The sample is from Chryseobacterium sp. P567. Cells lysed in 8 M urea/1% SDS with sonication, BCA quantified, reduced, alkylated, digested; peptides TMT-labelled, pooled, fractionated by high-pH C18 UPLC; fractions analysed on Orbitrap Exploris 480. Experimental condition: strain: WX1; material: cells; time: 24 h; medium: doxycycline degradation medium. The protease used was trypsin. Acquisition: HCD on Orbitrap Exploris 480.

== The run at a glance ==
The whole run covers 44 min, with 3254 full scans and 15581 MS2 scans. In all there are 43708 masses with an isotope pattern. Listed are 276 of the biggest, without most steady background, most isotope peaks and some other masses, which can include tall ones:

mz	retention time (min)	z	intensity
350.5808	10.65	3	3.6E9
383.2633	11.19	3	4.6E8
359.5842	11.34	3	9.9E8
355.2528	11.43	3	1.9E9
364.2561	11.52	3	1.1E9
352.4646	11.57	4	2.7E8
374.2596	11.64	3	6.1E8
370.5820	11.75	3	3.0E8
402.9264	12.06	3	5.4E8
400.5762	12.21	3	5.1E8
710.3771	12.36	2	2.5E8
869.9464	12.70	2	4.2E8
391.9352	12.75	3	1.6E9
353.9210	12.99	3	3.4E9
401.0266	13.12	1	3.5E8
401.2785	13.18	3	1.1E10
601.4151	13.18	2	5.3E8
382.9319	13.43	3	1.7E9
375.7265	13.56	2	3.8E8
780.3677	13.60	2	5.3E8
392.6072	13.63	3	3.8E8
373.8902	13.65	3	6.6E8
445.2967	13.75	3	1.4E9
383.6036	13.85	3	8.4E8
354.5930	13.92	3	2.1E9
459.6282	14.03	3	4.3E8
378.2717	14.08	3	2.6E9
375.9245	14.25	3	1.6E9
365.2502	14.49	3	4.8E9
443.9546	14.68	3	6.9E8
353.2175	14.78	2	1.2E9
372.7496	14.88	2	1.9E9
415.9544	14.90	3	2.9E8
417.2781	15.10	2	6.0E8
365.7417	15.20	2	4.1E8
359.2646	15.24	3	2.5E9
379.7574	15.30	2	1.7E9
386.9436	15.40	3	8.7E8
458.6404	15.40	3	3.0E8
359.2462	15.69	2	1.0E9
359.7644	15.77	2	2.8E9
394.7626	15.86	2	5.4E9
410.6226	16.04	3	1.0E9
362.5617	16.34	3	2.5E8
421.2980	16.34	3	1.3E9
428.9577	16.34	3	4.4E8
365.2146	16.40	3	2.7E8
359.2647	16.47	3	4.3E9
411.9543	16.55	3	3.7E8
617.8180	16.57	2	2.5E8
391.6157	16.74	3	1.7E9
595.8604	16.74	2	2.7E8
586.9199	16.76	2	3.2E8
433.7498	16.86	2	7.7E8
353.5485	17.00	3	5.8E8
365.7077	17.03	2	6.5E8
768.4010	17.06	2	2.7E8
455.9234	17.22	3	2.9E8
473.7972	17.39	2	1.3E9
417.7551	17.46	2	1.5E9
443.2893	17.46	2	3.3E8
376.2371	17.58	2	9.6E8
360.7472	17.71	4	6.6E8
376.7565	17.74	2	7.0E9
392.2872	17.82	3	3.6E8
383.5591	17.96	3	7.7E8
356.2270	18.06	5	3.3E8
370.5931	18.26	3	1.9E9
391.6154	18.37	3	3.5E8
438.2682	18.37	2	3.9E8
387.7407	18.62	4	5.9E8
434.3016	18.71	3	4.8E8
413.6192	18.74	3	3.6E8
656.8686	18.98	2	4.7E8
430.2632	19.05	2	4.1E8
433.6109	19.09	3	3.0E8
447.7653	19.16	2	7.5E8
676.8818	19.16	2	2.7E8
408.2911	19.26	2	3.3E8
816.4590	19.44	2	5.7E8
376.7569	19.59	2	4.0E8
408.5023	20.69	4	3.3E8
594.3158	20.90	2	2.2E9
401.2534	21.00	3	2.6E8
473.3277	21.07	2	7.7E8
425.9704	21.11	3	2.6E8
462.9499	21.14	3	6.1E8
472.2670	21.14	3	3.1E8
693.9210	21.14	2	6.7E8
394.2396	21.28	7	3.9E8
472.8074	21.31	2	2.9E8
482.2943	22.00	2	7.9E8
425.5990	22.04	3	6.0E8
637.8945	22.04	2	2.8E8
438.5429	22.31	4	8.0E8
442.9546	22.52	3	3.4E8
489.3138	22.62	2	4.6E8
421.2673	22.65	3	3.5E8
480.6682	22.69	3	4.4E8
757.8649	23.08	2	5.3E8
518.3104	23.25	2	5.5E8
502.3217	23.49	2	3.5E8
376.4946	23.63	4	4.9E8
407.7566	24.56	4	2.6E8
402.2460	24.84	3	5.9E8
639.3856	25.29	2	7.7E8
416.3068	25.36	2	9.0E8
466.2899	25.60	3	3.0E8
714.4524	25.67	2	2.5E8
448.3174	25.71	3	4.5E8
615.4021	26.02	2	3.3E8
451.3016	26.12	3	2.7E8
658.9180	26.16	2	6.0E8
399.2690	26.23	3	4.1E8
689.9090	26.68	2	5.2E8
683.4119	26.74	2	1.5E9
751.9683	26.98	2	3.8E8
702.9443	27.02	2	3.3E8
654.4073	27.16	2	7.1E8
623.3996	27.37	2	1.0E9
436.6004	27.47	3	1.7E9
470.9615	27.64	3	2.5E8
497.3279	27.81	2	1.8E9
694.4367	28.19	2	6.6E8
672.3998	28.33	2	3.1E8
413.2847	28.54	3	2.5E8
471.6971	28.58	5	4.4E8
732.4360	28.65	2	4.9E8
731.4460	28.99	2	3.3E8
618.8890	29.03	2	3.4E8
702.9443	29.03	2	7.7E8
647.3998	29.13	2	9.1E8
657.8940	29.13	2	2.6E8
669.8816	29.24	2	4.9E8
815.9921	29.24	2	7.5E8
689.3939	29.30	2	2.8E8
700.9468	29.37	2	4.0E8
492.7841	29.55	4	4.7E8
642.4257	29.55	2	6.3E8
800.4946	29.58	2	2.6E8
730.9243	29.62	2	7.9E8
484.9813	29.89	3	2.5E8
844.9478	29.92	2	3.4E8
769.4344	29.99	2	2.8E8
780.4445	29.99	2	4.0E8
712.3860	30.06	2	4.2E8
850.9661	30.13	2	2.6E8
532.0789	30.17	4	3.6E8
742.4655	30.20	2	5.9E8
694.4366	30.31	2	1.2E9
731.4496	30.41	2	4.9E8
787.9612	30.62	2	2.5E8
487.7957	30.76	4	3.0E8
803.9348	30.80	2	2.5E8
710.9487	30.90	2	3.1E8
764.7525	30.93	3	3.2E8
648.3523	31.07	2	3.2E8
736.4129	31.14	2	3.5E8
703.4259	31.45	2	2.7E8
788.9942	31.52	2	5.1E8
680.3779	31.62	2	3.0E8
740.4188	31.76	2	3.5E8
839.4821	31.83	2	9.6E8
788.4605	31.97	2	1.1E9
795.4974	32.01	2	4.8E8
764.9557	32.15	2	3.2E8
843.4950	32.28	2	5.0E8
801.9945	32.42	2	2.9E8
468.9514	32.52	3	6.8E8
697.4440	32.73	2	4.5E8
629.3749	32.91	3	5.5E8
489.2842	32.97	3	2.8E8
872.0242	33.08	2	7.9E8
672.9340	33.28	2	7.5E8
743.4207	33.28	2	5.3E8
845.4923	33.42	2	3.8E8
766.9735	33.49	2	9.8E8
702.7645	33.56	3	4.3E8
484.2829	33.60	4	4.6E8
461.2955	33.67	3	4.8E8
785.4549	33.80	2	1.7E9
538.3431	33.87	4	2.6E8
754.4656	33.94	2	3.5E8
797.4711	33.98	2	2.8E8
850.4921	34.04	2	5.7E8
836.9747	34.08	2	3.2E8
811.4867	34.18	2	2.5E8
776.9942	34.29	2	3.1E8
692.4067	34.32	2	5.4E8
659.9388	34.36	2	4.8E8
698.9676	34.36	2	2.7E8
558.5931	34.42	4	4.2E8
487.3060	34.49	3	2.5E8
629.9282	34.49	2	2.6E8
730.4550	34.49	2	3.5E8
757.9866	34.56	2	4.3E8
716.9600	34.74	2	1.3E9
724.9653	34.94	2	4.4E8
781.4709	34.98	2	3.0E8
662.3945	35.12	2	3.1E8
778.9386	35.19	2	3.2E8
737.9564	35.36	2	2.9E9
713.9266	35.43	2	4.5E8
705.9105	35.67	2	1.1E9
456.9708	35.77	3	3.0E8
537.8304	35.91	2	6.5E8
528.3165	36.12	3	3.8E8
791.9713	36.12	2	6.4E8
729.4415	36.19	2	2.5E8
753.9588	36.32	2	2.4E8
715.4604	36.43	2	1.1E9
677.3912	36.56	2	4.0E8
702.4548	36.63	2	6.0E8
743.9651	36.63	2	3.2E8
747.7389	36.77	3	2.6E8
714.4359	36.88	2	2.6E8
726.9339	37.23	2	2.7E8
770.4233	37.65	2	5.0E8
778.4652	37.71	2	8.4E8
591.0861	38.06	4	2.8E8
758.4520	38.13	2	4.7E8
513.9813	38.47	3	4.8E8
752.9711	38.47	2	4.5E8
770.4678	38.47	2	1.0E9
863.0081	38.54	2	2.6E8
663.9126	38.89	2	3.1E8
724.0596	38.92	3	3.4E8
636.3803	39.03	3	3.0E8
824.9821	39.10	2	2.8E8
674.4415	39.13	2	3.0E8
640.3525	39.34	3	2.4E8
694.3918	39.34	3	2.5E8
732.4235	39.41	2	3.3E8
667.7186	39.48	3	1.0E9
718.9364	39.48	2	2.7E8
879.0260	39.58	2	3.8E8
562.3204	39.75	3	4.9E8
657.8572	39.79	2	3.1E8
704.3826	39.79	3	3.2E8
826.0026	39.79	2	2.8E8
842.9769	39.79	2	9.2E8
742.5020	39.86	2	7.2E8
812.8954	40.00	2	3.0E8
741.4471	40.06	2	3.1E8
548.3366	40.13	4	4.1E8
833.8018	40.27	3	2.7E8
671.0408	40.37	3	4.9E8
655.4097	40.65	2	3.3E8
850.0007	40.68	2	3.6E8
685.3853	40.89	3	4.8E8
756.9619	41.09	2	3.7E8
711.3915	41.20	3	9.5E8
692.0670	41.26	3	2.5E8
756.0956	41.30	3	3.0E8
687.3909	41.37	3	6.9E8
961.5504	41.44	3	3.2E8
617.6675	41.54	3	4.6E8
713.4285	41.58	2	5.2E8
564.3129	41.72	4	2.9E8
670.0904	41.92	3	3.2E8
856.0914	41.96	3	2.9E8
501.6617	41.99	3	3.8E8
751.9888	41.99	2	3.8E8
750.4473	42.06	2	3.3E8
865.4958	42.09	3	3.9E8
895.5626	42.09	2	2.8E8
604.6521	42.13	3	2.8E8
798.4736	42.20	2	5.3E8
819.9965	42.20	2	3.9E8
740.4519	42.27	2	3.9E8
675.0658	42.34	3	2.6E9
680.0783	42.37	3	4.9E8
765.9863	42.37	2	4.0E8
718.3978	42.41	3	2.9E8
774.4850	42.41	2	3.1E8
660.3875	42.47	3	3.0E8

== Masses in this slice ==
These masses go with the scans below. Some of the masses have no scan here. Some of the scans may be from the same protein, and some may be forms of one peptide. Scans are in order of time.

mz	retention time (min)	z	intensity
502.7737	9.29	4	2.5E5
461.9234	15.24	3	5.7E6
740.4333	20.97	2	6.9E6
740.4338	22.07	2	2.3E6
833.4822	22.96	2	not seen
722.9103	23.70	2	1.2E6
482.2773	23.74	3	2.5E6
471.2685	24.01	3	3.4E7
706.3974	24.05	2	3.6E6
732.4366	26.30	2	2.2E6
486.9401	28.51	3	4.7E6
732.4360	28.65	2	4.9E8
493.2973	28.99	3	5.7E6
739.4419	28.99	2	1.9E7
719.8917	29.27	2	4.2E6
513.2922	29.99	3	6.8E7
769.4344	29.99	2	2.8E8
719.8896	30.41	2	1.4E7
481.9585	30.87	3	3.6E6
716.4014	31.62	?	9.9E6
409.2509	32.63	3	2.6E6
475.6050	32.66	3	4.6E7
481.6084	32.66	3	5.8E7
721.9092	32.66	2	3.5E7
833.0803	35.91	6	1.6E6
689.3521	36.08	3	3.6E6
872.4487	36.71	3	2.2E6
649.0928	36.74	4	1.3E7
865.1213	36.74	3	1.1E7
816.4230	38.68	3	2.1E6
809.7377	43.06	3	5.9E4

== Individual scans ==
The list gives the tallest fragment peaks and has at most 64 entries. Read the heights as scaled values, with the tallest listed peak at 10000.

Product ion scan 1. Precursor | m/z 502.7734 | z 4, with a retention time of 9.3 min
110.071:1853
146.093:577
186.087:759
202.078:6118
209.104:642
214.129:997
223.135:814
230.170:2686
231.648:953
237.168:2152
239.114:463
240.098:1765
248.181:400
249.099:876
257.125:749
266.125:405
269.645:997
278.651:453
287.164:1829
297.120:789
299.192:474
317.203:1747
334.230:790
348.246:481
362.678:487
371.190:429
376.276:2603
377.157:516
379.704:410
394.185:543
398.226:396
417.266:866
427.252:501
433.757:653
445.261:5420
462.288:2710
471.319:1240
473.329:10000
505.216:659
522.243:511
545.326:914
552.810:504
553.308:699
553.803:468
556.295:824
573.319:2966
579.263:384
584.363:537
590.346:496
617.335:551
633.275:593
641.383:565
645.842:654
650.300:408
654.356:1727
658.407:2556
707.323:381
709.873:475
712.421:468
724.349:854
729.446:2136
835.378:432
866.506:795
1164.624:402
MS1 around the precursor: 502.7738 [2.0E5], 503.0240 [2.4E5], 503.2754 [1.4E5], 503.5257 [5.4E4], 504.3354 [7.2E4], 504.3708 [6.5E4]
Fragment ions: 376.276 -> y(1); 473.329 -> y(2); 237.168 -> y(2)^2+; 658.407 -> y(4); 729.446 -> y(5); 866.506 -> y(6); 433.757 -> y(6)^2+; 654.356 -> y(10)^2+; 317.203 -> b(1); 445.261 -> b(2); 573.319 -> b(3); 584.363 -> y(3)-17; 641.383 -> y(4)-17; 712.421 -> y(5)-17; 617.335 -> y(9)-17^2+; 645.842 -> y(10)-17^2+; 709.873 -> y(11)-17^2+; 427.252 -> b(2)-18; 556.295 -> b(3)-17; 417.266 -> a(2); 545.326 -> a(3); 186.087 -> int QG; 209.104 -> int HA; 257.125 -> int QQ; 266.125 -> int QH; 394.185 -> int QQH; 522.243 -> int QQQH; 110.071 -> Imm-H; 230.170 -> tag ion
Peptide call: (+229.16)-SQQQGQQQHAGQPK(+229.16) (99%)

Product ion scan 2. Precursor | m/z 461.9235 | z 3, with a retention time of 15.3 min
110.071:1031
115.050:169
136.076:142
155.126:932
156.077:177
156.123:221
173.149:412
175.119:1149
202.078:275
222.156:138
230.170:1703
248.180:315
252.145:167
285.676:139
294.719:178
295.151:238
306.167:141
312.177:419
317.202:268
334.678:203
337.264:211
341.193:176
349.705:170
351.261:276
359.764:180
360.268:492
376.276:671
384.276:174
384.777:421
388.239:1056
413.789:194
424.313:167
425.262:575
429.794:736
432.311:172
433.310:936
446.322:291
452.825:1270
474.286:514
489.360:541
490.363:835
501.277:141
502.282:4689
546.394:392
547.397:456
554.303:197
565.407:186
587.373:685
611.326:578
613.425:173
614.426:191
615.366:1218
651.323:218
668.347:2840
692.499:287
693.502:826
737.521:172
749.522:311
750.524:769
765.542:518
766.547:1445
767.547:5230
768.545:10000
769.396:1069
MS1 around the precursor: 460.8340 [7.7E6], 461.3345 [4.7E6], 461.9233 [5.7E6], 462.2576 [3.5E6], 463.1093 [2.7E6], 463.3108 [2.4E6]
Fragment ions: 175.119 -> y(1); 312.177 -> y(2); 425.262 -> y(3); 554.303 -> y(4); 611.326 -> y(5); 306.167 -> y(5)^2+; 668.347 -> y(6); 334.678 -> y(6)^2+; 769.396 -> y(7); 317.202 -> b(1); 388.239 -> b(2); 502.282 -> b(3); 615.366 -> b(4); 295.151 -> y(2)-17; 651.323 -> y(6)-17; 474.286 -> a(3); 587.373 -> a(4); 110.071 -> Imm-H; 230.170 -> tag ion
Peptide call: (+229.16)-SANLTGGELHR (99%)

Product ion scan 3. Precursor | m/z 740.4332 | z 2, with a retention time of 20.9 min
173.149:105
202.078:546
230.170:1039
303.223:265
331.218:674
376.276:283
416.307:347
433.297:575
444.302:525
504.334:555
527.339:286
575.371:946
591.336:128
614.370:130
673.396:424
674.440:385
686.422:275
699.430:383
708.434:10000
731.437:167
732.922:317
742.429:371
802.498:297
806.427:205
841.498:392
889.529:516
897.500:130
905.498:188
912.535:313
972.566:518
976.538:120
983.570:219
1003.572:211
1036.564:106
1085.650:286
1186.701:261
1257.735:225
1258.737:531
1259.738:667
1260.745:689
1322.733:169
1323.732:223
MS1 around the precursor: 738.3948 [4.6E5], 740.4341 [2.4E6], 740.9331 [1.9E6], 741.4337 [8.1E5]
Fragment ions: 376.276 -> y(1); 433.297 -> y(2); 504.334 -> y(3); 575.371 -> y(4); 674.440 -> y(5); 802.498 -> y(6); 889.529 -> y(7); 1036.564 -> y(8); 331.218 -> b(1); 444.302 -> b(2); 591.336 -> b(3); 806.427 -> b(5); 905.498 -> b(6); 976.538 -> b(7); 972.566 -> y(8)-64; 1085.650 -> y(9)-64; 527.339 -> b(3)-64; 614.370 -> b(4)-64; 742.429 -> b(5)-64; 841.498 -> b(6)-64; 912.535 -> b(7)-64; 983.570 -> b(8)-64; 303.223 -> a(1); 416.307 -> a(2); 708.434 -> parent-64^2+; 230.170 -> tag ion
Peptide call: (+229.16)-TLM(+15.99)SQVAAGK(+229.16) (99%)

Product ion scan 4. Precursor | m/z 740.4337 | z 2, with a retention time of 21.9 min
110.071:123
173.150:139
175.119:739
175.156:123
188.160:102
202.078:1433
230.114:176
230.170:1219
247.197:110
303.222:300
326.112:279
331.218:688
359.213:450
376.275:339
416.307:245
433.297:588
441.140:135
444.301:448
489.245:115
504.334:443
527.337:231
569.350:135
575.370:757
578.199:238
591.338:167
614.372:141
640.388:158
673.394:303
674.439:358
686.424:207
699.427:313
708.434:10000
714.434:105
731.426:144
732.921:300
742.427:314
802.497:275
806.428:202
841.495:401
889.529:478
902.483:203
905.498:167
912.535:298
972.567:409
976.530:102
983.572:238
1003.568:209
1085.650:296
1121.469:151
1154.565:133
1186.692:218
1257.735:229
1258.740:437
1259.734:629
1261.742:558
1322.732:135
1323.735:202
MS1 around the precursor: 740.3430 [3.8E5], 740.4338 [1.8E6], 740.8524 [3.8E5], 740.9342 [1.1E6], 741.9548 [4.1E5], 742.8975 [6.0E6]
The same precursor as scan 3. Shared peaks include scan 3's b(7), y(1), y(2), y(3), y(4), y(5), y(6) and y(7).
Fragment ions: 376.275 -> y(1); 433.297 -> y(2); 504.334 -> y(3); 575.370 -> y(4); 674.439 -> y(5); 802.497 -> y(6); 889.529 -> y(7); 331.218 -> b(1); 444.301 -> b(2); 591.338 -> b(3); 806.428 -> b(5); 905.498 -> b(6); 976.530 -> b(7); 972.567 -> y(8)-64; 1085.650 -> y(9)-64; 527.337 -> b(3)-64; 614.372 -> b(4)-64; 742.427 -> b(5)-64; 841.495 -> b(6)-64; 912.535 -> b(7)-64; 983.572 -> b(8)-64; 303.222 -> a(1); 416.307 -> a(2); 708.434 -> parent-64^2+; 731.426 -> parent-18^2+; 230.170 -> tag ion
Peptide call: (+229.16)-TLM(+15.99)SQVAAGK(+229.16) (99%)

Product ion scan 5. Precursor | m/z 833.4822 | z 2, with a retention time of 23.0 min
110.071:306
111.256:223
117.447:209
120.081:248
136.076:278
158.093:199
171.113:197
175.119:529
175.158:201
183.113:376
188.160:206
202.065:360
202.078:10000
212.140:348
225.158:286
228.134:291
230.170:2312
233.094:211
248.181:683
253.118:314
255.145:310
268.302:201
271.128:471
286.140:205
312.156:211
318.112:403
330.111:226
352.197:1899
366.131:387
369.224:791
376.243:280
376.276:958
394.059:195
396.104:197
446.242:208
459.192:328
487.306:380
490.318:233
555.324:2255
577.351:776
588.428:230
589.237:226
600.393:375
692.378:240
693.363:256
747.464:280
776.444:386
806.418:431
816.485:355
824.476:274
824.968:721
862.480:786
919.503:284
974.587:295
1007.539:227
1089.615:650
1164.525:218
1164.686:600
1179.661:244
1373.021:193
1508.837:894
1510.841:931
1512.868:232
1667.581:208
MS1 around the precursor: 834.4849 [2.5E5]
Fragment ions: 376.276 -> y(1); 490.318 -> y(2); 577.351 -> y(3); 692.378 -> y(4); 806.418 -> y(5); 919.503 -> y(6); 1179.661 -> y(8); 487.306 -> b(2); 600.393 -> b(3); 747.464 -> b(4); 974.587 -> b(6); 1089.615 -> b(7); 824.476 -> parent-18^2+; 824.968 -> parent-17^2+; 120.081 -> Imm-F; 230.170 -> tag ion
Peptide call: K(+229.16)EIFLNDSNK(+229.16) (95%)

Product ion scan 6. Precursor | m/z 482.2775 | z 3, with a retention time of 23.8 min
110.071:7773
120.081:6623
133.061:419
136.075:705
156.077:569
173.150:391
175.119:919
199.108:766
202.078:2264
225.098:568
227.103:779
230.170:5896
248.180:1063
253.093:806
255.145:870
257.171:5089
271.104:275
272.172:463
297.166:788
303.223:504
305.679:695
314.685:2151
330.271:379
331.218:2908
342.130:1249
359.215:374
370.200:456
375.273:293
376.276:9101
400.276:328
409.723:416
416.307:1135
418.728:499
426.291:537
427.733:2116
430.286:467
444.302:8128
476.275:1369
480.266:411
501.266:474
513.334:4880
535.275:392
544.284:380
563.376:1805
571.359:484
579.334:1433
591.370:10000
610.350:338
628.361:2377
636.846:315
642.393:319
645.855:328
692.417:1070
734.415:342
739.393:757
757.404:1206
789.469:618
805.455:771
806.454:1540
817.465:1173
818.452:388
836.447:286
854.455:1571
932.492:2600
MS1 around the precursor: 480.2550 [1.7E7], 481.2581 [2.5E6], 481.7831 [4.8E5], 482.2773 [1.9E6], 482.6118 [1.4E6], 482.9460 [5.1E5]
Fragment ions: 376.276 -> y(1); 513.334 -> y(2); 257.171 -> y(2)^2+; 628.361 -> y(3); 314.685 -> y(3)^2+; 757.404 -> y(4); 854.455 -> y(5); 427.733 -> y(5)^2+; 501.266 -> y(6)^2+; 331.218 -> b(1); 444.302 -> b(2); 591.370 -> b(3); 817.465 -> b(5); 932.492 -> b(6); 535.275 -> b(7)^2+; 610.350 -> y(3)-18; 305.679 -> y(3)-18^2+; 739.393 -> y(4)-18; 370.200 -> y(4)-18^2+; 836.447 -> y(5)-18; 418.728 -> y(5)-18^2+; 426.291 -> b(2)-18; 303.223 -> a(1); 416.307 -> a(2); 563.376 -> a(3); 789.469 -> a(5); 476.275 -> parent-18^3+; 199.108 -> int PE-28; 225.098 -> int DH-28; 227.103 -> int PE; 253.093 -> int DH; 342.130 -> int PED; 110.071 -> Imm-H; 120.081 -> Imm-F; 230.170 -> tag ion
Peptide call: (+229.16)-TIFPEDHK(+229.16) (99%)

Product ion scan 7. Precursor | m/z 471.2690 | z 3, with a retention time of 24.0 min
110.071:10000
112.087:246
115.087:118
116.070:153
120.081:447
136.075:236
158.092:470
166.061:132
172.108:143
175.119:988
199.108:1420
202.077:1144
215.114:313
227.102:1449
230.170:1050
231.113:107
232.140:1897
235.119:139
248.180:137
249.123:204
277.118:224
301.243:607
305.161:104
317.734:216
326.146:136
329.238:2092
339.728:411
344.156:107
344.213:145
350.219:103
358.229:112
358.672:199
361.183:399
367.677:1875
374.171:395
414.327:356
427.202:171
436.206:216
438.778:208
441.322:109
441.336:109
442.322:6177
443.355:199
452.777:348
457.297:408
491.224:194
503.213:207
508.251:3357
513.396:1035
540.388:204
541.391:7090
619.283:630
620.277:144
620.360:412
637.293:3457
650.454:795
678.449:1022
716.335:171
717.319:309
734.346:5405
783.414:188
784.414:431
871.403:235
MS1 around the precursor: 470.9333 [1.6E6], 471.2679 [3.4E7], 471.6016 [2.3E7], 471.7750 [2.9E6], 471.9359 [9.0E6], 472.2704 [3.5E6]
Fragment ions: 175.119 -> y(1); 232.140 -> y(2); 361.183 -> y(3); 508.251 -> y(4); 637.293 -> y(5); 734.346 -> y(6); 367.677 -> y(6)^2+; 871.403 -> y(7); 436.206 -> y(7)^2+; 329.238 -> b(1); 442.322 -> b(2); 541.391 -> b(3); 678.449 -> b(4); 339.728 -> b(4)^2+; 452.777 -> b(6)^2+; 158.092 -> y(1)-17; 215.114 -> y(2)-17; 344.156 -> y(3)-17; 491.224 -> y(4)-17; 619.283 -> y(5)-18; 716.335 -> y(6)-18; 717.319 -> y(6)-17; 358.672 -> y(6)-18^2+; 427.202 -> y(7)-18^2+; 301.243 -> a(1); 414.327 -> a(2); 513.396 -> a(3); 650.454 -> a(4); 199.108 -> int PE-28; 227.102 -> int PE; 235.119 -> int HP; 249.123 -> int EF-28; 277.118 -> int EF; 350.219 -> int LVH; 374.171 -> int PEF; 503.213 -> int PEFE; 110.071 -> Imm-H; 112.087 -> Imm-R-17; 120.081 -> Imm-F; 230.170 -> tag ion
Peptide call: (+229.16)-VLVHPEFEGR (99%)

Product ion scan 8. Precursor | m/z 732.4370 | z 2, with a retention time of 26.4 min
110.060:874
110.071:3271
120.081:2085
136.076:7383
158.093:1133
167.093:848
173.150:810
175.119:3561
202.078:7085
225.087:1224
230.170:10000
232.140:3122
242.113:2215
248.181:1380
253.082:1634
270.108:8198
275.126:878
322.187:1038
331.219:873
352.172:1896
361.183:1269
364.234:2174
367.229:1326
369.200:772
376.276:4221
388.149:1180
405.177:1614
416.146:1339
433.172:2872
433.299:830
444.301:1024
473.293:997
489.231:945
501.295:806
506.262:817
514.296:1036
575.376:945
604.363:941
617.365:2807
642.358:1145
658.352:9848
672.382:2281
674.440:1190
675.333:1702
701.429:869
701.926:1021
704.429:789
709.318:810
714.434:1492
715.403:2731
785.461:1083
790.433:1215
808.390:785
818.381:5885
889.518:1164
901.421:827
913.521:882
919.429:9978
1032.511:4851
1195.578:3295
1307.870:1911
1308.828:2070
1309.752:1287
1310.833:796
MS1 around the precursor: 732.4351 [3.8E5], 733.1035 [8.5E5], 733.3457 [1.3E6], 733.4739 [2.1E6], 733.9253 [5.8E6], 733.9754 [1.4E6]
Against scan 3, the neutral mass is about 15.99 Da lighter. The peaks in common include that scan's b(1), b(2), y(1), y(2), y(4) and y(5). Moved by the same mass: scan 3's b(5) to 790.433.
Fragment ions: 376.276 -> y(1); 433.299 -> y(2); 575.376 -> y(4); 674.440 -> y(5); 331.219 -> b(1); 444.301 -> b(2); 790.433 -> b(5); 230.170 -> tag ion
Peptide call: (+229.16)-TLMSQVAAGK(+229.16) (90%)

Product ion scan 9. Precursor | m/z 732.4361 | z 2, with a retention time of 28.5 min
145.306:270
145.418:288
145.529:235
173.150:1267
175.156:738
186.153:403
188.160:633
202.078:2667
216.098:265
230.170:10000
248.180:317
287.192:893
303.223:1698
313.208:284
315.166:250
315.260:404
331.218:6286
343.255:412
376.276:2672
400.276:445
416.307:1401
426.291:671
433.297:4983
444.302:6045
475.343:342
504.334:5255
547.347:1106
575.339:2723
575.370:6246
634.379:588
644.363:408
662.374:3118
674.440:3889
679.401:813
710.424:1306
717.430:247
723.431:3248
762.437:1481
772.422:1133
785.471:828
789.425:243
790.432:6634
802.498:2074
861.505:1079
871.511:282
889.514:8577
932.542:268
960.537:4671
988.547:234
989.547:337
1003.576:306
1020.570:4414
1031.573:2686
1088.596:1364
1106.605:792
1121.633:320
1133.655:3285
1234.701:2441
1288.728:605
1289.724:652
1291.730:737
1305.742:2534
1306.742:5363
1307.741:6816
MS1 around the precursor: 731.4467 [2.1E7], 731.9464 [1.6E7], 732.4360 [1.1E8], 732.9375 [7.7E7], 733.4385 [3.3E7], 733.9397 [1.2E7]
Same precursor as scan 8, but 2 min later. The peaks in common include scan 8's b(1), b(2), b(5), y(1), y(2), y(4) and y(5).
Fragment ions: 376.276 -> y(1); 433.297 -> y(2); 504.334 -> y(3); 575.370 -> y(4); 674.440 -> y(5); 802.498 -> y(6); 1020.570 -> y(8); 1133.655 -> y(9); 331.218 -> b(1); 444.302 -> b(2); 575.339 -> b(3); 662.374 -> b(4); 790.432 -> b(5); 960.537 -> b(7); 1031.573 -> b(8); 1088.596 -> b(9); 785.471 -> y(6)-17; 871.511 -> y(7)-18; 426.291 -> b(2)-18; 644.363 -> b(4)-18; 772.422 -> b(5)-18; 303.223 -> a(1); 416.307 -> a(2); 547.347 -> a(3); 634.379 -> a(4); 762.437 -> a(5); 932.542 -> a(7); 1003.576 -> a(8); 723.431 -> parent-18^2+; 216.098 -> int SQ; 315.166 -> int SQV; 230.170 -> tag ion
Peptide call: (+229.16)-TLMSQVAAGK(+229.16) (99%)

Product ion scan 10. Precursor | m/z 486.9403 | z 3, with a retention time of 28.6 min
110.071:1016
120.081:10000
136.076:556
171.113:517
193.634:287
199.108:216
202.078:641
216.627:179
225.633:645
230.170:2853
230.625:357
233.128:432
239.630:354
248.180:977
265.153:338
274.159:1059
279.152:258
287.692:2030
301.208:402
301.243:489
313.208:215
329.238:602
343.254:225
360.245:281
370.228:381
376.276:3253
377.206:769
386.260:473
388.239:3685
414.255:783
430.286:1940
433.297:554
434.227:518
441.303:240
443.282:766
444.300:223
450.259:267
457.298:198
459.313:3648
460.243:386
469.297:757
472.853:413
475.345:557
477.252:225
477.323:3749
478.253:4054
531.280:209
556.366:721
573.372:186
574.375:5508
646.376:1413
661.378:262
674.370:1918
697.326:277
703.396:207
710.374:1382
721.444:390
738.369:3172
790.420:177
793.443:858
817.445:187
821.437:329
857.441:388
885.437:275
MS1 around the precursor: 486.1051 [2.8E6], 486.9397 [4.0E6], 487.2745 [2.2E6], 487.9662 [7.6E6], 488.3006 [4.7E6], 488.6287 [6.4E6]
Fragment ions: 376.276 -> y(1); 477.323 -> y(2); 574.375 -> y(3); 287.692 -> y(3)^2+; 721.444 -> y(4); 377.206 -> b(1); 478.253 -> b(2); 738.369 -> b(4); 885.437 -> b(5); 459.313 -> y(2)-18; 556.366 -> y(3)-18; 414.255 -> b(2)-64; 460.243 -> b(2)-18; 674.370 -> b(4)-64; 821.437 -> b(5)-64; 450.259 -> a(2); 710.374 -> a(4); 857.441 -> a(5); 171.113 -> int TP-28; 199.108 -> int TP; 120.081 -> Imm-F; 136.076 -> Imm-Y; 230.170 -> tag ion
Peptide call: (+229.16)-M(+15.99)TPYFPTK(+229.16) (99%)

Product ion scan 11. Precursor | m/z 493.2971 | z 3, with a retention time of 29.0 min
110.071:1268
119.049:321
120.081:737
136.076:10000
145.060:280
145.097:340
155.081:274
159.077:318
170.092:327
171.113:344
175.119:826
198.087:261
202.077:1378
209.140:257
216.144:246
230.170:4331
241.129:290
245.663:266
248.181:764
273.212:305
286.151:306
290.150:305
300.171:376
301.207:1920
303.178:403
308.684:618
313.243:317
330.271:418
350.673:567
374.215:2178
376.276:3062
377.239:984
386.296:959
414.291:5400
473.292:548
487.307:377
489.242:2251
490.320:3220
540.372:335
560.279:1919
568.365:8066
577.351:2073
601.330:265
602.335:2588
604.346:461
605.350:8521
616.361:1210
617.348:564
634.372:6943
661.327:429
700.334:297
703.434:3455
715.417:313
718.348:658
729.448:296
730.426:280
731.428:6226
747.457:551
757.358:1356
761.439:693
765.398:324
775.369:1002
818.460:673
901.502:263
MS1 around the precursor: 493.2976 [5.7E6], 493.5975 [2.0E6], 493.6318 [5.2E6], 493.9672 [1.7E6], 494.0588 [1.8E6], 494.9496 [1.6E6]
Fragment ions: 376.276 -> y(1); 490.320 -> y(2); 245.663 -> y(2)^2+; 577.351 -> y(3); 634.372 -> y(4); 747.457 -> y(5); 301.207 -> b(1); 414.291 -> b(2); 568.365 -> b(4); 731.428 -> b(5); 473.292 -> y(2)-17; 616.361 -> y(4)-18; 617.348 -> y(4)-17; 308.684 -> y(4)-18^2+; 729.448 -> y(5)-18; 730.426 -> y(5)-17; 273.212 -> a(1); 386.296 -> a(2); 540.372 -> a(4); 703.434 -> a(5); 145.060 -> int GS; 155.081 -> int PG; 171.113 -> int LG; 136.076 -> Imm-Y; 230.170 -> tag ion
Peptide call: (+229.16)-AIPGYLGSNK(+229.16) (99%)

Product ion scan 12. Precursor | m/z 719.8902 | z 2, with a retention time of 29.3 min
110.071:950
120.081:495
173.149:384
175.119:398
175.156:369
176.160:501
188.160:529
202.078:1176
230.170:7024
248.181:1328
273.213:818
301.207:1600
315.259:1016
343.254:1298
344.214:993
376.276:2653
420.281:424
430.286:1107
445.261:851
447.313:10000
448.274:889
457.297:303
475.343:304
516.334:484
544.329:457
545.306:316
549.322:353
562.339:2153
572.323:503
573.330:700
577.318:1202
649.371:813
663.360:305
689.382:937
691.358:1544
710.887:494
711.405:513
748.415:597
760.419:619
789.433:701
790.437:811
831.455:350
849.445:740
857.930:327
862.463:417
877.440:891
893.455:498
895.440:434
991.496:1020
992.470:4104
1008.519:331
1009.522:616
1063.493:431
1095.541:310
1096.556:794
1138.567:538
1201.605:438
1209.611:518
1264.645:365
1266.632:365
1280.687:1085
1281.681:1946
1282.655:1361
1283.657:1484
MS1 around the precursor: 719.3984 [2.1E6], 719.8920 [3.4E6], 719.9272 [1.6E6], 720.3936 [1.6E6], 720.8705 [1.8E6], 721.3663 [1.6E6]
Fragment ions: 376.276 -> y(1); 447.313 -> y(2); 562.339 -> y(3); 748.415 -> y(4); 862.463 -> y(5); 991.496 -> y(6); 1138.567 -> y(7); 301.207 -> b(1); 448.274 -> b(2); 577.318 -> b(3); 691.358 -> b(4); 877.440 -> b(5); 992.470 -> b(6); 1063.493 -> b(7); 430.286 -> y(2)-17; 544.329 -> y(3)-18; 545.306 -> y(3)-17; 273.213 -> a(1); 420.281 -> a(2); 549.322 -> a(3); 849.445 -> a(5); 710.887 -> parent-18^2+; 120.081 -> Imm-F; 230.170 -> tag ion
Peptide call: (+229.16)-AFENWN(+0.98)AK(+229.16) (99%)

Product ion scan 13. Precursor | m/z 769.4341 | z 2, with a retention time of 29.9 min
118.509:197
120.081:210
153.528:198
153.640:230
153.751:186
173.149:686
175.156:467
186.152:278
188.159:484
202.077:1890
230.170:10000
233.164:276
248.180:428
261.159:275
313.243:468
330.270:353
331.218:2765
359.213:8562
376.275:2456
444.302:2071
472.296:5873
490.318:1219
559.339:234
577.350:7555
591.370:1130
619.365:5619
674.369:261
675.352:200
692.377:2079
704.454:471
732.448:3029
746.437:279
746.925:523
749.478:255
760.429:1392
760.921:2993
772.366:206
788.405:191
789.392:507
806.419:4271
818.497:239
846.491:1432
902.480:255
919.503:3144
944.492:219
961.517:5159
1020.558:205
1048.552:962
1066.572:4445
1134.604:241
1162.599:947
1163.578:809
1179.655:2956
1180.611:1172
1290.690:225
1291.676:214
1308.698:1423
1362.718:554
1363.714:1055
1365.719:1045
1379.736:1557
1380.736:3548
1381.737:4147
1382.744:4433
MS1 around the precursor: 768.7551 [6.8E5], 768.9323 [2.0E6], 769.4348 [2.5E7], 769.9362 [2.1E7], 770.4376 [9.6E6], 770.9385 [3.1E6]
Compared with scan 5, the neutral mass is about 128.10 Da lighter. Recurring here: scan 5's y(1), y(2), y(3), y(4), y(5), y(6) and y(8). Moved by the same mass: that scan's b(2) to 359.213 (b(1) here), b(3) to 472.296 (b(2) here), b(4) to 619.365 (b(3) here), b(6) to 846.491 (b(5) here), b(7) to 961.517 (b(6) here).
Fragment ions: 376.275 -> y(1); 490.318 -> y(2); 577.350 -> y(3); 692.377 -> y(4); 806.419 -> y(5); 919.503 -> y(6); 1066.572 -> y(7); 1179.655 -> y(8); 359.213 -> b(1); 472.296 -> b(2); 619.365 -> b(3); 732.448 -> b(4); 846.491 -> b(5); 961.517 -> b(6); 1048.552 -> b(7); 1162.599 -> b(8); 559.339 -> y(3)-18; 674.369 -> y(4)-18; 675.352 -> y(4)-17; 788.405 -> y(5)-18; 789.392 -> y(5)-17; 902.480 -> y(6)-17; 944.492 -> b(6)-17; 331.218 -> a(1); 444.302 -> a(2); 591.370 -> a(3); 704.454 -> a(4); 818.497 -> a(5); 1020.558 -> a(7); 1134.604 -> a(8); 760.429 -> parent-18^2+; 760.921 -> parent-17^2+; 233.164 -> int IF-28; 261.159 -> int IF; 120.081 -> Imm-F; 230.170 -> tag ion
Peptide call: (+229.16)-EIFLNDSNK(+229.16) (99%)

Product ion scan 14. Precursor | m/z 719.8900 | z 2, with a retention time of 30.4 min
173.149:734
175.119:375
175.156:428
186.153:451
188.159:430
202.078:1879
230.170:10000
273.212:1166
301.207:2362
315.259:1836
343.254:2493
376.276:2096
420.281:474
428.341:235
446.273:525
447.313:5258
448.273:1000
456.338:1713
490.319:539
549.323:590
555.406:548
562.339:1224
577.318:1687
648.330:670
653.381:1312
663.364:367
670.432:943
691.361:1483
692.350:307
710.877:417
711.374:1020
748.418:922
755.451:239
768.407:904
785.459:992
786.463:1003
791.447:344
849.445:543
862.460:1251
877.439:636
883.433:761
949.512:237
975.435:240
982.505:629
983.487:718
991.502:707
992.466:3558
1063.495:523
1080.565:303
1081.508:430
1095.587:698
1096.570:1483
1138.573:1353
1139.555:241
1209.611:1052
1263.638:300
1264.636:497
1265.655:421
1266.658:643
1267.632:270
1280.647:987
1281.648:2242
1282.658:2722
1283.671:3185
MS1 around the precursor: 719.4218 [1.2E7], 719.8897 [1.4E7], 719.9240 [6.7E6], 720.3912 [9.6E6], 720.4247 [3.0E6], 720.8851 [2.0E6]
Same precursor as scan 12. The peaks in common include that scan's b(7), y(1), y(2), y(3), y(4), y(5), y(6) and y(7).
Fragment ions: 376.276 -> y(1); 447.313 -> y(2); 562.339 -> y(3); 748.418 -> y(4); 862.460 -> y(5); 991.502 -> y(6); 1138.573 -> y(7); 301.207 -> b(1); 448.273 -> b(2); 577.318 -> b(3); 691.361 -> b(4); 877.439 -> b(5); 992.466 -> b(6); 1063.495 -> b(7); 975.435 -> b(6)-17; 273.212 -> a(1); 420.281 -> a(2); 549.323 -> a(3); 663.364 -> a(4); 849.445 -> a(5); 711.374 -> parent-17^2+; 230.170 -> tag ion
Peptide call: (+229.16)-AFENWN(+0.98)AK(+229.16) (99%)

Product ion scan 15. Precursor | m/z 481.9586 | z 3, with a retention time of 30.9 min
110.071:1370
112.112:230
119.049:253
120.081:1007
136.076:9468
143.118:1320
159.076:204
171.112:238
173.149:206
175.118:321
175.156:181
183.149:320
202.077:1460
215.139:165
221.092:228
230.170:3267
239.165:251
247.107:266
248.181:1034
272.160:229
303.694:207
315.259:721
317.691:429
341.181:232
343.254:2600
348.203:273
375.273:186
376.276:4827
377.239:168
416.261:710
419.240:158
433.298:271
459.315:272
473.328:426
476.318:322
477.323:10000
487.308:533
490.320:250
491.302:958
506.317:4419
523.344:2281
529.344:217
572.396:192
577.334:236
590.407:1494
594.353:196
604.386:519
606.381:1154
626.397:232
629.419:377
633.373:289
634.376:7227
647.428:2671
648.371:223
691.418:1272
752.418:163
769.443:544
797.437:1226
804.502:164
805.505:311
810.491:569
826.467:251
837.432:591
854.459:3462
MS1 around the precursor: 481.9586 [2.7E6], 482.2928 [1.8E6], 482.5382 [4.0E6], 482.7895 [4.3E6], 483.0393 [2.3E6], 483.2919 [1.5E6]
Fragment ions: 376.276 -> y(1); 477.323 -> y(2); 239.165 -> y(2)^2+; 590.407 -> y(3); 647.428 -> y(4); 810.491 -> y(5); 343.254 -> b(1); 506.317 -> b(2); 634.376 -> b(3); 797.437 -> b(4); 854.459 -> b(5); 459.315 -> y(2)-18; 572.396 -> y(3)-18; 629.419 -> y(4)-18; 837.432 -> b(5)-17; 315.259 -> a(1); 606.381 -> a(3); 769.443 -> a(4); 826.467 -> a(5); 143.118 -> int GI-28; 171.112 -> int GI; 215.139 -> int IT; 221.092 -> int YG; 272.160 -> int GIT; 136.076 -> Imm-Y; 230.170 -> tag ion
Peptide call: (+229.16)-LYQYGITK(+229.16) (98%)

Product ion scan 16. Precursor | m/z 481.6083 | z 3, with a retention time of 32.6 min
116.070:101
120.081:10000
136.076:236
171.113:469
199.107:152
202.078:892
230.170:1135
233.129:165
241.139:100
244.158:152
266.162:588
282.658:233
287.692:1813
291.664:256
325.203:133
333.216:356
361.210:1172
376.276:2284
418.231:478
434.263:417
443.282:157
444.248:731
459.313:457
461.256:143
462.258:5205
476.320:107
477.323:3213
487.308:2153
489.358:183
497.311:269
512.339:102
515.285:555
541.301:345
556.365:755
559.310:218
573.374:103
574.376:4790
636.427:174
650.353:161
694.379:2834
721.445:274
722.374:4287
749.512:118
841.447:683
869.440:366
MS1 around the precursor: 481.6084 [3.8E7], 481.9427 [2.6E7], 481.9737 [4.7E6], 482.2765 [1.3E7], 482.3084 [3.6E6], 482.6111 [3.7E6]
Compared with scan 10, the neutral mass is about 16.00 Da lighter. The peaks in common include scan 10's y(1), y(2), y(3), y(3)^2+ and y(4). Shifted by that mass: that scan's b(1) to 361.210, b(2) to 462.258, b(4) to 722.374, b(5) to 869.440.
Fragment ions: 376.276 -> y(1); 477.323 -> y(2); 574.376 -> y(3); 287.692 -> y(3)^2+; 721.445 -> y(4); 361.210 -> b(1); 462.258 -> b(2); 559.310 -> b(3); 722.374 -> b(4); 869.440 -> b(5); 459.313 -> y(2)-18; 556.365 -> y(3)-18; 444.248 -> b(2)-18; 541.301 -> b(3)-18; 333.216 -> a(1); 434.263 -> a(2); 694.379 -> a(4); 841.447 -> a(5); 171.113 -> int TP-28; 199.107 -> int TP; 120.081 -> Imm-F; 136.076 -> Imm-Y; 230.170 -> tag ion
Peptide call: (+229.16)-MTPYFPTK(+229.16) (99%)

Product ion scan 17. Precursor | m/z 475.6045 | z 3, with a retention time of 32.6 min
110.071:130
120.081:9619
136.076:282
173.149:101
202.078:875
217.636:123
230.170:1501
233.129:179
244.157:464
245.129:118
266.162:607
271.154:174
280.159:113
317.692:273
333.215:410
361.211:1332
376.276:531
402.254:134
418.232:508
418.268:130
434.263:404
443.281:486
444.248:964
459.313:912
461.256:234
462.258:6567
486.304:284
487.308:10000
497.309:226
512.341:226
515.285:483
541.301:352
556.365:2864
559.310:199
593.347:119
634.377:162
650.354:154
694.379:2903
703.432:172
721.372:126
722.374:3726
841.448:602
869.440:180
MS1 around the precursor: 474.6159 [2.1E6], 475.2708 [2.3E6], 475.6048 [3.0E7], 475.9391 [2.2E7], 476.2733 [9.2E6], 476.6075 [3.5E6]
Relative to scan 16, the neutral mass is about 18.01 Da lighter. Shared peaks include scan 16's b(1), b(2), b(3), b(4), b(5) and y(1). Moved by the same mass: scan 16's y(2) to 459.313, y(3) to 556.365, y(4) to 703.432.
Fragment ions: 376.276 -> y(1); 459.313 -> y(2); 556.365 -> y(3); 703.432 -> y(4); 361.211 -> b(1); 462.258 -> b(2); 559.310 -> b(3); 722.374 -> b(4); 869.440 -> b(5); 444.248 -> b(2)-18; 541.301 -> b(3)-18; 333.215 -> a(1); 434.263 -> a(2); 694.379 -> a(4); 841.448 -> a(5); 245.129 -> int FP; 120.081 -> Imm-F; 136.076 -> Imm-Y; 230.170 -> tag ion
Peptide call: (+229.16)-MTPYFPT(-18.01)K(+229.16) (90%)

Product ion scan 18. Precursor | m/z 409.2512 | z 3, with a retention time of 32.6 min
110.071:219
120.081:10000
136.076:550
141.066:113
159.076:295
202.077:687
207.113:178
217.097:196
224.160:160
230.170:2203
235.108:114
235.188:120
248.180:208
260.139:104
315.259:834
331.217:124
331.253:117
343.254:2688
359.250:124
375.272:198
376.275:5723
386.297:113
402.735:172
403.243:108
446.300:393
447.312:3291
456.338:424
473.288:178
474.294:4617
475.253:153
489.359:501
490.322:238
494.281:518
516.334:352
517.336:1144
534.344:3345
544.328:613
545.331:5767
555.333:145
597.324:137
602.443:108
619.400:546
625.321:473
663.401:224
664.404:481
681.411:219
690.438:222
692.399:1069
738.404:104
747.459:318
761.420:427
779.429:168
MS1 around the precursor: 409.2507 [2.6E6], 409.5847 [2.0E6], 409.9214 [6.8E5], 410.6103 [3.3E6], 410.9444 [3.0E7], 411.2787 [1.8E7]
Fragment ions: 376.275 -> y(1); 447.312 -> y(2); 224.160 -> y(2)^2+; 534.344 -> y(3); 681.411 -> y(4); 343.254 -> b(1); 474.294 -> b(2); 545.331 -> b(3); 692.399 -> b(4); 779.429 -> b(5); 359.250 -> y(1)-17; 516.334 -> y(3)-18; 663.401 -> y(4)-18; 761.420 -> b(5)-18; 315.259 -> a(1); 446.300 -> a(2); 517.336 -> a(3); 664.404 -> a(4); 403.243 -> parent-18^3+; 141.066 -> int SA-18; 159.076 -> int SA; 207.113 -> int FS-28; 217.097 -> int FS-18; 235.108 -> int FS; 120.081 -> Imm-F; 230.170 -> tag ion
Peptide call: (+229.16)-IMAFSAK(+229.16) (99%)

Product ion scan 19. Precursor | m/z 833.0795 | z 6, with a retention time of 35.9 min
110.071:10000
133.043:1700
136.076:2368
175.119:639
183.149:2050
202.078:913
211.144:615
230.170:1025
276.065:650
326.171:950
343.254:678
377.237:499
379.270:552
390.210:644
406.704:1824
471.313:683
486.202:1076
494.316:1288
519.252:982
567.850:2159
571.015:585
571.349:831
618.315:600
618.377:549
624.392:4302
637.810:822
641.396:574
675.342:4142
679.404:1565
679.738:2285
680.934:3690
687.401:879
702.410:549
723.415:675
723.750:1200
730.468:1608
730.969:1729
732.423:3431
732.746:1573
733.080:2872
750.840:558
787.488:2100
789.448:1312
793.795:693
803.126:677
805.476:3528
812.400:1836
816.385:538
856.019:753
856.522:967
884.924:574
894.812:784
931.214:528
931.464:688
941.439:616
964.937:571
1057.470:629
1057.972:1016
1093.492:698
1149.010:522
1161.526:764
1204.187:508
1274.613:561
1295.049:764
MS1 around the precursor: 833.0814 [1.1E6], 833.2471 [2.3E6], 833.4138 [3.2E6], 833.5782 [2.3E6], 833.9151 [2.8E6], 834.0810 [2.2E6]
Fragment ions: 175.119 -> y(1); 390.210 -> y(3); 519.252 -> y(4); 618.315 -> y(5); 675.342 -> y(6); 812.400 -> y(7); 406.704 -> y(7)^2+; 941.439 -> y(8); 1161.526 -> y(10); 1274.613 -> y(11); 637.810 -> y(11)^2+; 1057.470 -> y(18)^2+; 379.270 -> b(3)^2+; 494.316 -> b(5)^2+; 567.850 -> b(6)^2+; 624.392 -> b(7)^2+; 680.934 -> b(8)^2+; 730.468 -> b(9)^2+; 787.488 -> b(10)^2+; 856.019 -> b(11)^2+; 571.015 -> b(11)^3+; 679.404 -> b(14)^3+; 732.746 -> b(15)^3+; 750.840 -> y(13)-17^2+; 183.149 -> int PL-28; 211.144 -> int PL; 276.065 -> int DC(+57.02); 326.171 -> int PLD; 486.202 -> int PLDC(+57.02); 110.071 -> Imm-H; 133.043 -> Imm-C(cam); 136.076 -> Imm-Y; 230.170 -> tag ion; 571.349 -> b(11)^3+ isotope; 679.738 -> b(14)^3+ isotope; 730.969 -> b(9)^2+ isotope; 733.080 -> b(15)^3+ isotope; 856.522 -> b(11)^2+ isotope; 1057.972 -> y(18)^2+ isotope
Peptide call: (+229.16)-K(+229.16)AVTEFLLVNHPLDC(+57.02)PIC(+57.02)DQAGEC(+57.02)HLQDLGYEHGVENTR (99%)

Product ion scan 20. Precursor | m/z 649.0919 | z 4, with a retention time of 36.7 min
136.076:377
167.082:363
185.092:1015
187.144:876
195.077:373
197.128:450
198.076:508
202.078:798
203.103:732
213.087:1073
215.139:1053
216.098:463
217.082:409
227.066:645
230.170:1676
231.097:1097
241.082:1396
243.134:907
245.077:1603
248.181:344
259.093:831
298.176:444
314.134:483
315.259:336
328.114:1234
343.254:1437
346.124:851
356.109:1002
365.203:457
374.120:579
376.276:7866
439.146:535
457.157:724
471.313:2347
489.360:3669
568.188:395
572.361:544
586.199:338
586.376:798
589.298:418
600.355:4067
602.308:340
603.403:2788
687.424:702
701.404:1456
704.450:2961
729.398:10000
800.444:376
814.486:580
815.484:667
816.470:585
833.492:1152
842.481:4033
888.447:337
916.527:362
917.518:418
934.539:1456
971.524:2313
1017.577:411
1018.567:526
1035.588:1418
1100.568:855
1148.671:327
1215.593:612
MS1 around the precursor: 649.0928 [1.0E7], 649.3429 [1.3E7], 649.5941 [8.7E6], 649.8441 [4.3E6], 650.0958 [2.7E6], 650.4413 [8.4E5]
Fragment ions: 376.276 -> y(1); 489.360 -> y(2); 603.403 -> y(3); 704.450 -> y(4); 833.492 -> y(5); 934.539 -> y(6); 1035.588 -> y(7); 1148.671 -> y(8); 343.254 -> b(1); 471.313 -> b(2); 600.355 -> b(3); 729.398 -> b(4); 842.481 -> b(5); 971.524 -> b(6); 1100.568 -> b(7); 1215.593 -> b(8); 586.376 -> y(3)-17; 687.424 -> y(4)-17; 815.484 -> y(5)-18; 816.470 -> y(5)-17; 916.527 -> y(6)-18; 917.518 -> y(6)-17; 1017.577 -> y(7)-18; 1018.567 -> y(7)-17; 315.259 -> a(1); 572.361 -> a(3); 701.404 -> a(4); 814.486 -> a(5); 185.092 -> int TT-18; 187.144 -> int TL-28; 197.128 -> int TL-18; 203.103 -> int TT; 213.087 -> int ET-18; 215.139 -> int TL; 216.098 -> int TN; 217.082 -> int ED-28; 227.066 -> int ED-18; 231.097 -> int ET; 241.082 -> int EE-18; 243.134 -> int EL; 245.077 -> int ED; 259.093 -> int EE; 328.114 -> int DET-18; 346.124 -> int DET; 356.109 -> int EED-18; 374.120 -> int EED; 230.170 -> tag ion
Peptide call: (+229.16)-LQEELEEDETLTTETNLK(+229.16) (99%)

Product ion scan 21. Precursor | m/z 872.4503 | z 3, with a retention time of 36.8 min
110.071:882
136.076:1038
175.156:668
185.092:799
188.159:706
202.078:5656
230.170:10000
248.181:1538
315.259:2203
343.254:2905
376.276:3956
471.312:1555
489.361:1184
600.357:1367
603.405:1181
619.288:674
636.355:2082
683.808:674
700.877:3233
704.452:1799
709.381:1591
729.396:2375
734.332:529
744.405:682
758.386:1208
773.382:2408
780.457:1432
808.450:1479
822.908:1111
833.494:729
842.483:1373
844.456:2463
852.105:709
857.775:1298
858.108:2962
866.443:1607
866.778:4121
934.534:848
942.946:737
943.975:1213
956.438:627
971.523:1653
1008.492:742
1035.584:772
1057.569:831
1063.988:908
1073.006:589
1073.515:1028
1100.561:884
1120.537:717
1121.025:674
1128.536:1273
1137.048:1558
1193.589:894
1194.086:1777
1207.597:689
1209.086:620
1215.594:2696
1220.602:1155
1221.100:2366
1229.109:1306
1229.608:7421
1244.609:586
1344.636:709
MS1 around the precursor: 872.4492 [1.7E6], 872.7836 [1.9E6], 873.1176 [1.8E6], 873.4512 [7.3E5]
Fragment ions: none made
Peptide call: no confident match

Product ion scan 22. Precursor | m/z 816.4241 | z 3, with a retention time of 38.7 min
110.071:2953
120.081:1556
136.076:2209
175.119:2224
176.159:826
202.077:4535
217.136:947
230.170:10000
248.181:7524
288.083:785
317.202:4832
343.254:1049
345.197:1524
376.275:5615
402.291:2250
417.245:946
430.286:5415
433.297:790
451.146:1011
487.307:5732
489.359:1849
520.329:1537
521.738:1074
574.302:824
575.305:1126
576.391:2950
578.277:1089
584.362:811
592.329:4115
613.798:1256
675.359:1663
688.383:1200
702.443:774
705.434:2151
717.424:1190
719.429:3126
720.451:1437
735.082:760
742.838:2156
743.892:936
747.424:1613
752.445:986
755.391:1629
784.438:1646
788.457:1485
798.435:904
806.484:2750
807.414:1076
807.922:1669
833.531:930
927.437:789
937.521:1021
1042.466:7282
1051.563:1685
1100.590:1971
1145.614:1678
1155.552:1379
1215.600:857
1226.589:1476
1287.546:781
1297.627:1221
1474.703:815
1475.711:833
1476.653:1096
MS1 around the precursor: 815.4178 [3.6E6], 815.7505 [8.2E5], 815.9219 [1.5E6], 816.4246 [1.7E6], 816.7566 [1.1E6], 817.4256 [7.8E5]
Fragment ions: 376.275 -> y(1); 489.359 -> y(2); 576.391 -> y(3); 705.434 -> y(4); 806.484 -> y(5); 937.521 -> y(6); 1051.563 -> y(7); 317.202 -> b(1); 592.329 -> b(3); 755.391 -> b(4); 927.437 -> b(6); 1042.466 -> b(7); 1155.552 -> b(8); 1226.589 -> b(9); 1297.627 -> b(10); 575.305 -> b(3)-17; 288.083 -> int GDD; 451.146 -> int YGDD; 120.081 -> Imm-F; 136.076 -> Imm-Y; 230.170 -> tag ion
Peptide call: (+229.16)-SFQYGDDLAAVNMTESLK(+229.16) (99%)

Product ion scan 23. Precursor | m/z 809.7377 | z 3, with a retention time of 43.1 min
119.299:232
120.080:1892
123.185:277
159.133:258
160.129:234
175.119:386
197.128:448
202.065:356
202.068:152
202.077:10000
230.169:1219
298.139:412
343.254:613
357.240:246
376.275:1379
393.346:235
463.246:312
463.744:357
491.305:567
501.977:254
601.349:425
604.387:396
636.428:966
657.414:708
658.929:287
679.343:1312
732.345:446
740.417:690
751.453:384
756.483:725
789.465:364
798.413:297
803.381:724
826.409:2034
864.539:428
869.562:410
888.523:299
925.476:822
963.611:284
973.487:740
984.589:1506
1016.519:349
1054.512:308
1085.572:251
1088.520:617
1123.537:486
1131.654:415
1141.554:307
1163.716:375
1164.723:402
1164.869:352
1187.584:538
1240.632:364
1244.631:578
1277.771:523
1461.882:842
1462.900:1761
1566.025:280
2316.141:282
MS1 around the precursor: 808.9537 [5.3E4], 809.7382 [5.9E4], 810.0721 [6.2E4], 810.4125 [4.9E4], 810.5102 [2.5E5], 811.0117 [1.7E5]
Fragment ions: 175.119 -> y(1); 732.345 -> y(6); 803.381 -> y(7); 973.487 -> y(9); 1088.520 -> y(10); 1187.584 -> y(11); 679.343 -> b(5); 826.409 -> b(6); 925.476 -> b(7); 1054.512 -> b(8); 1141.554 -> b(9); 1240.632 -> b(10); 1123.537 -> b(9)-18; 798.413 -> a(6); 120.080 -> Imm-F; 230.169 -> tag ion
Peptide call: (+229.16)-MGGFGFVESVVDGIANMNPTR (99%)

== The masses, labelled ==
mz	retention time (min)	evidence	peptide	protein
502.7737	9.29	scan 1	(+229.16)-SQQQGQQQHAGQPK(+229.16)	Type VI secretion system contractile sheath protein TssC (A0A411DQQ7)
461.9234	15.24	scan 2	(+229.16)-SANLTGGELHR	Type VI secretion system contractile sheath protein TssC (A0A411DQQ7)
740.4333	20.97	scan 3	(+229.16)-TLM(+15.99)SQVAAGK(+229.16)	Type VI secretion system contractile sheath protein TssC (A0A411DQQ7)
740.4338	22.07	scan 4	(+229.16)-TLM(+15.99)SQVAAGK(+229.16)	Type VI secretion system contractile sheath protein TssC (A0A411DQQ7)
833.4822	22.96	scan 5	K(+229.16)EIFLNDSNK(+229.16)	Type VI secretion system contractile sheath protein TssC (A0A411DQQ7)
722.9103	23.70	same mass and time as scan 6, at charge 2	(+229.16)-TIFPEDHK(+229.16)	N-acetyltransferase (A0A411DNB3)
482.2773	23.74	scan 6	(+229.16)-TIFPEDHK(+229.16)	N-acetyltransferase (A0A411DNB3)
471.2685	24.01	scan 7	(+229.16)-VLVHPEFEGR	N-acetyltransferase (A0A411DNB3)
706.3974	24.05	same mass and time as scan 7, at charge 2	(+229.16)-VLVHPEFEGR	N-acetyltransferase (A0A411DNB3)
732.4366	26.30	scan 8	(+229.16)-TLMSQVAAGK(+229.16)	Type VI secretion system contractile sheath protein TssC (A0A411DQQ7)
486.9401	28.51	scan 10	(+229.16)-M(+15.99)TPYFPTK(+229.16)	Type VI secretion system contractile sheath protein TssC (A0A411DQQ7)
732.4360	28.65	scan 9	(+229.16)-TLMSQVAAGK(+229.16)	Type VI secretion system contractile sheath protein TssC (A0A411DQQ7)
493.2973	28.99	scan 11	(+229.16)-AIPGYLGSNK(+229.16)	Type VI secretion system contractile sheath protein TssC (A0A411DQQ7)
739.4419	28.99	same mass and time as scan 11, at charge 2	(+229.16)-AIPGYLGSNK(+229.16)	Type VI secretion system contractile sheath protein TssC (A0A411DQQ7)
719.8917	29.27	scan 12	(+229.16)-AFENWN(+0.98)AK(+229.16)	Type VI secretion system contractile sheath protein TssC (A0A411DQQ7)
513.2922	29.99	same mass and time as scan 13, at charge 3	(+229.16)-EIFLNDSNK(+229.16)	Type VI secretion system contractile sheath protein TssC (A0A411DQQ7)
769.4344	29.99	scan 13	(+229.16)-EIFLNDSNK(+229.16)	Type VI secretion system contractile sheath protein TssC (A0A411DQQ7)
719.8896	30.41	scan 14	(+229.16)-AFENWN(+0.98)AK(+229.16)	Type VI secretion system contractile sheath protein TssC (A0A411DQQ7)
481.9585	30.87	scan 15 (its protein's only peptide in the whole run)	(+229.16)-LYQYGITK(+229.16)	Crp/Fnr family transcriptional regulator (A0A0N0IXH8) (rests on one peptide)
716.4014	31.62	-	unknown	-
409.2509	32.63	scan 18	(+229.16)-IMAFSAK(+229.16)	Type VI secretion system contractile sheath protein TssC (A0A411DQQ7)
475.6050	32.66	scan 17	(+229.16)-MTPYFPT(-18.01)K(+229.16)	Type VI secretion system contractile sheath protein TssC (A0A411DQQ7)
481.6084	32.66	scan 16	(+229.16)-MTPYFPTK(+229.16)	Type VI secretion system contractile sheath protein TssC (A0A411DQQ7)
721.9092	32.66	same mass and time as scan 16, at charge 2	(+229.16)-MTPYFPTK(+229.16)	Type VI secretion system contractile sheath protein TssC (A0A411DQQ7)
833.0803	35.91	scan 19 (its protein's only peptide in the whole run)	(+229.16)-K(+229.16)AVTEFLLVNHPLDC(+57.02)PIC(+57.02)DQAGEC(+57.02)HLQDLGYEHGVENTR	2Fe-2S iron-sulfur cluster binding domain-containing protein (A0A411DPI6) (rests on one peptide)
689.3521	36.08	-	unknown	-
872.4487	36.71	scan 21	unknown	-
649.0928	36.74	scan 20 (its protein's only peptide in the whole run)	(+229.16)-LQEELEEDETLTTETNLK(+229.16)	Acyl carrier protein (A0A411DR65) (rests on one peptide)
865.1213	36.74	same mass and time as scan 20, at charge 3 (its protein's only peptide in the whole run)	(+229.16)-LQEELEEDETLTTETNLK(+229.16)	Acyl carrier protein (A0A411DR65) (rests on one peptide)
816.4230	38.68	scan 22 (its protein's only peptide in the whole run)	(+229.16)-SFQYGDDLAAVNMTESLK(+229.16)	VWFA domain-containing protein (A0A411DKX5) (rests on one peptide)
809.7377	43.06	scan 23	(+229.16)-MGGFGFVESVVDGIANMNPTR	Type VI secretion system contractile sheath protein TssC (A0A411DQQ7)

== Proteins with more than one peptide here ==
- Scans 1, 2, 3, 4, 5, 8, 9, 10, 11, 12, 13, 14, 16, 17, 18 and 23: 10 peptides of Type VI secretion system contractile sheath protein TssC (EU348_16560, A0A411DQQ7, Chryseobacterium indologenes). These scans cover residues 10-23, 33-53, 57-66, 187-196, 231-241, 281-290, 328-334, 368-375 and 422-429 of its 453 residues.
- Scans 6 and 7: 2 peptides of N-acetyltransferase (EU348_11970, A0A411DNB3, Chryseobacterium indologenes). These scans cover residues 29-36 and 42-51 of its 96 residues.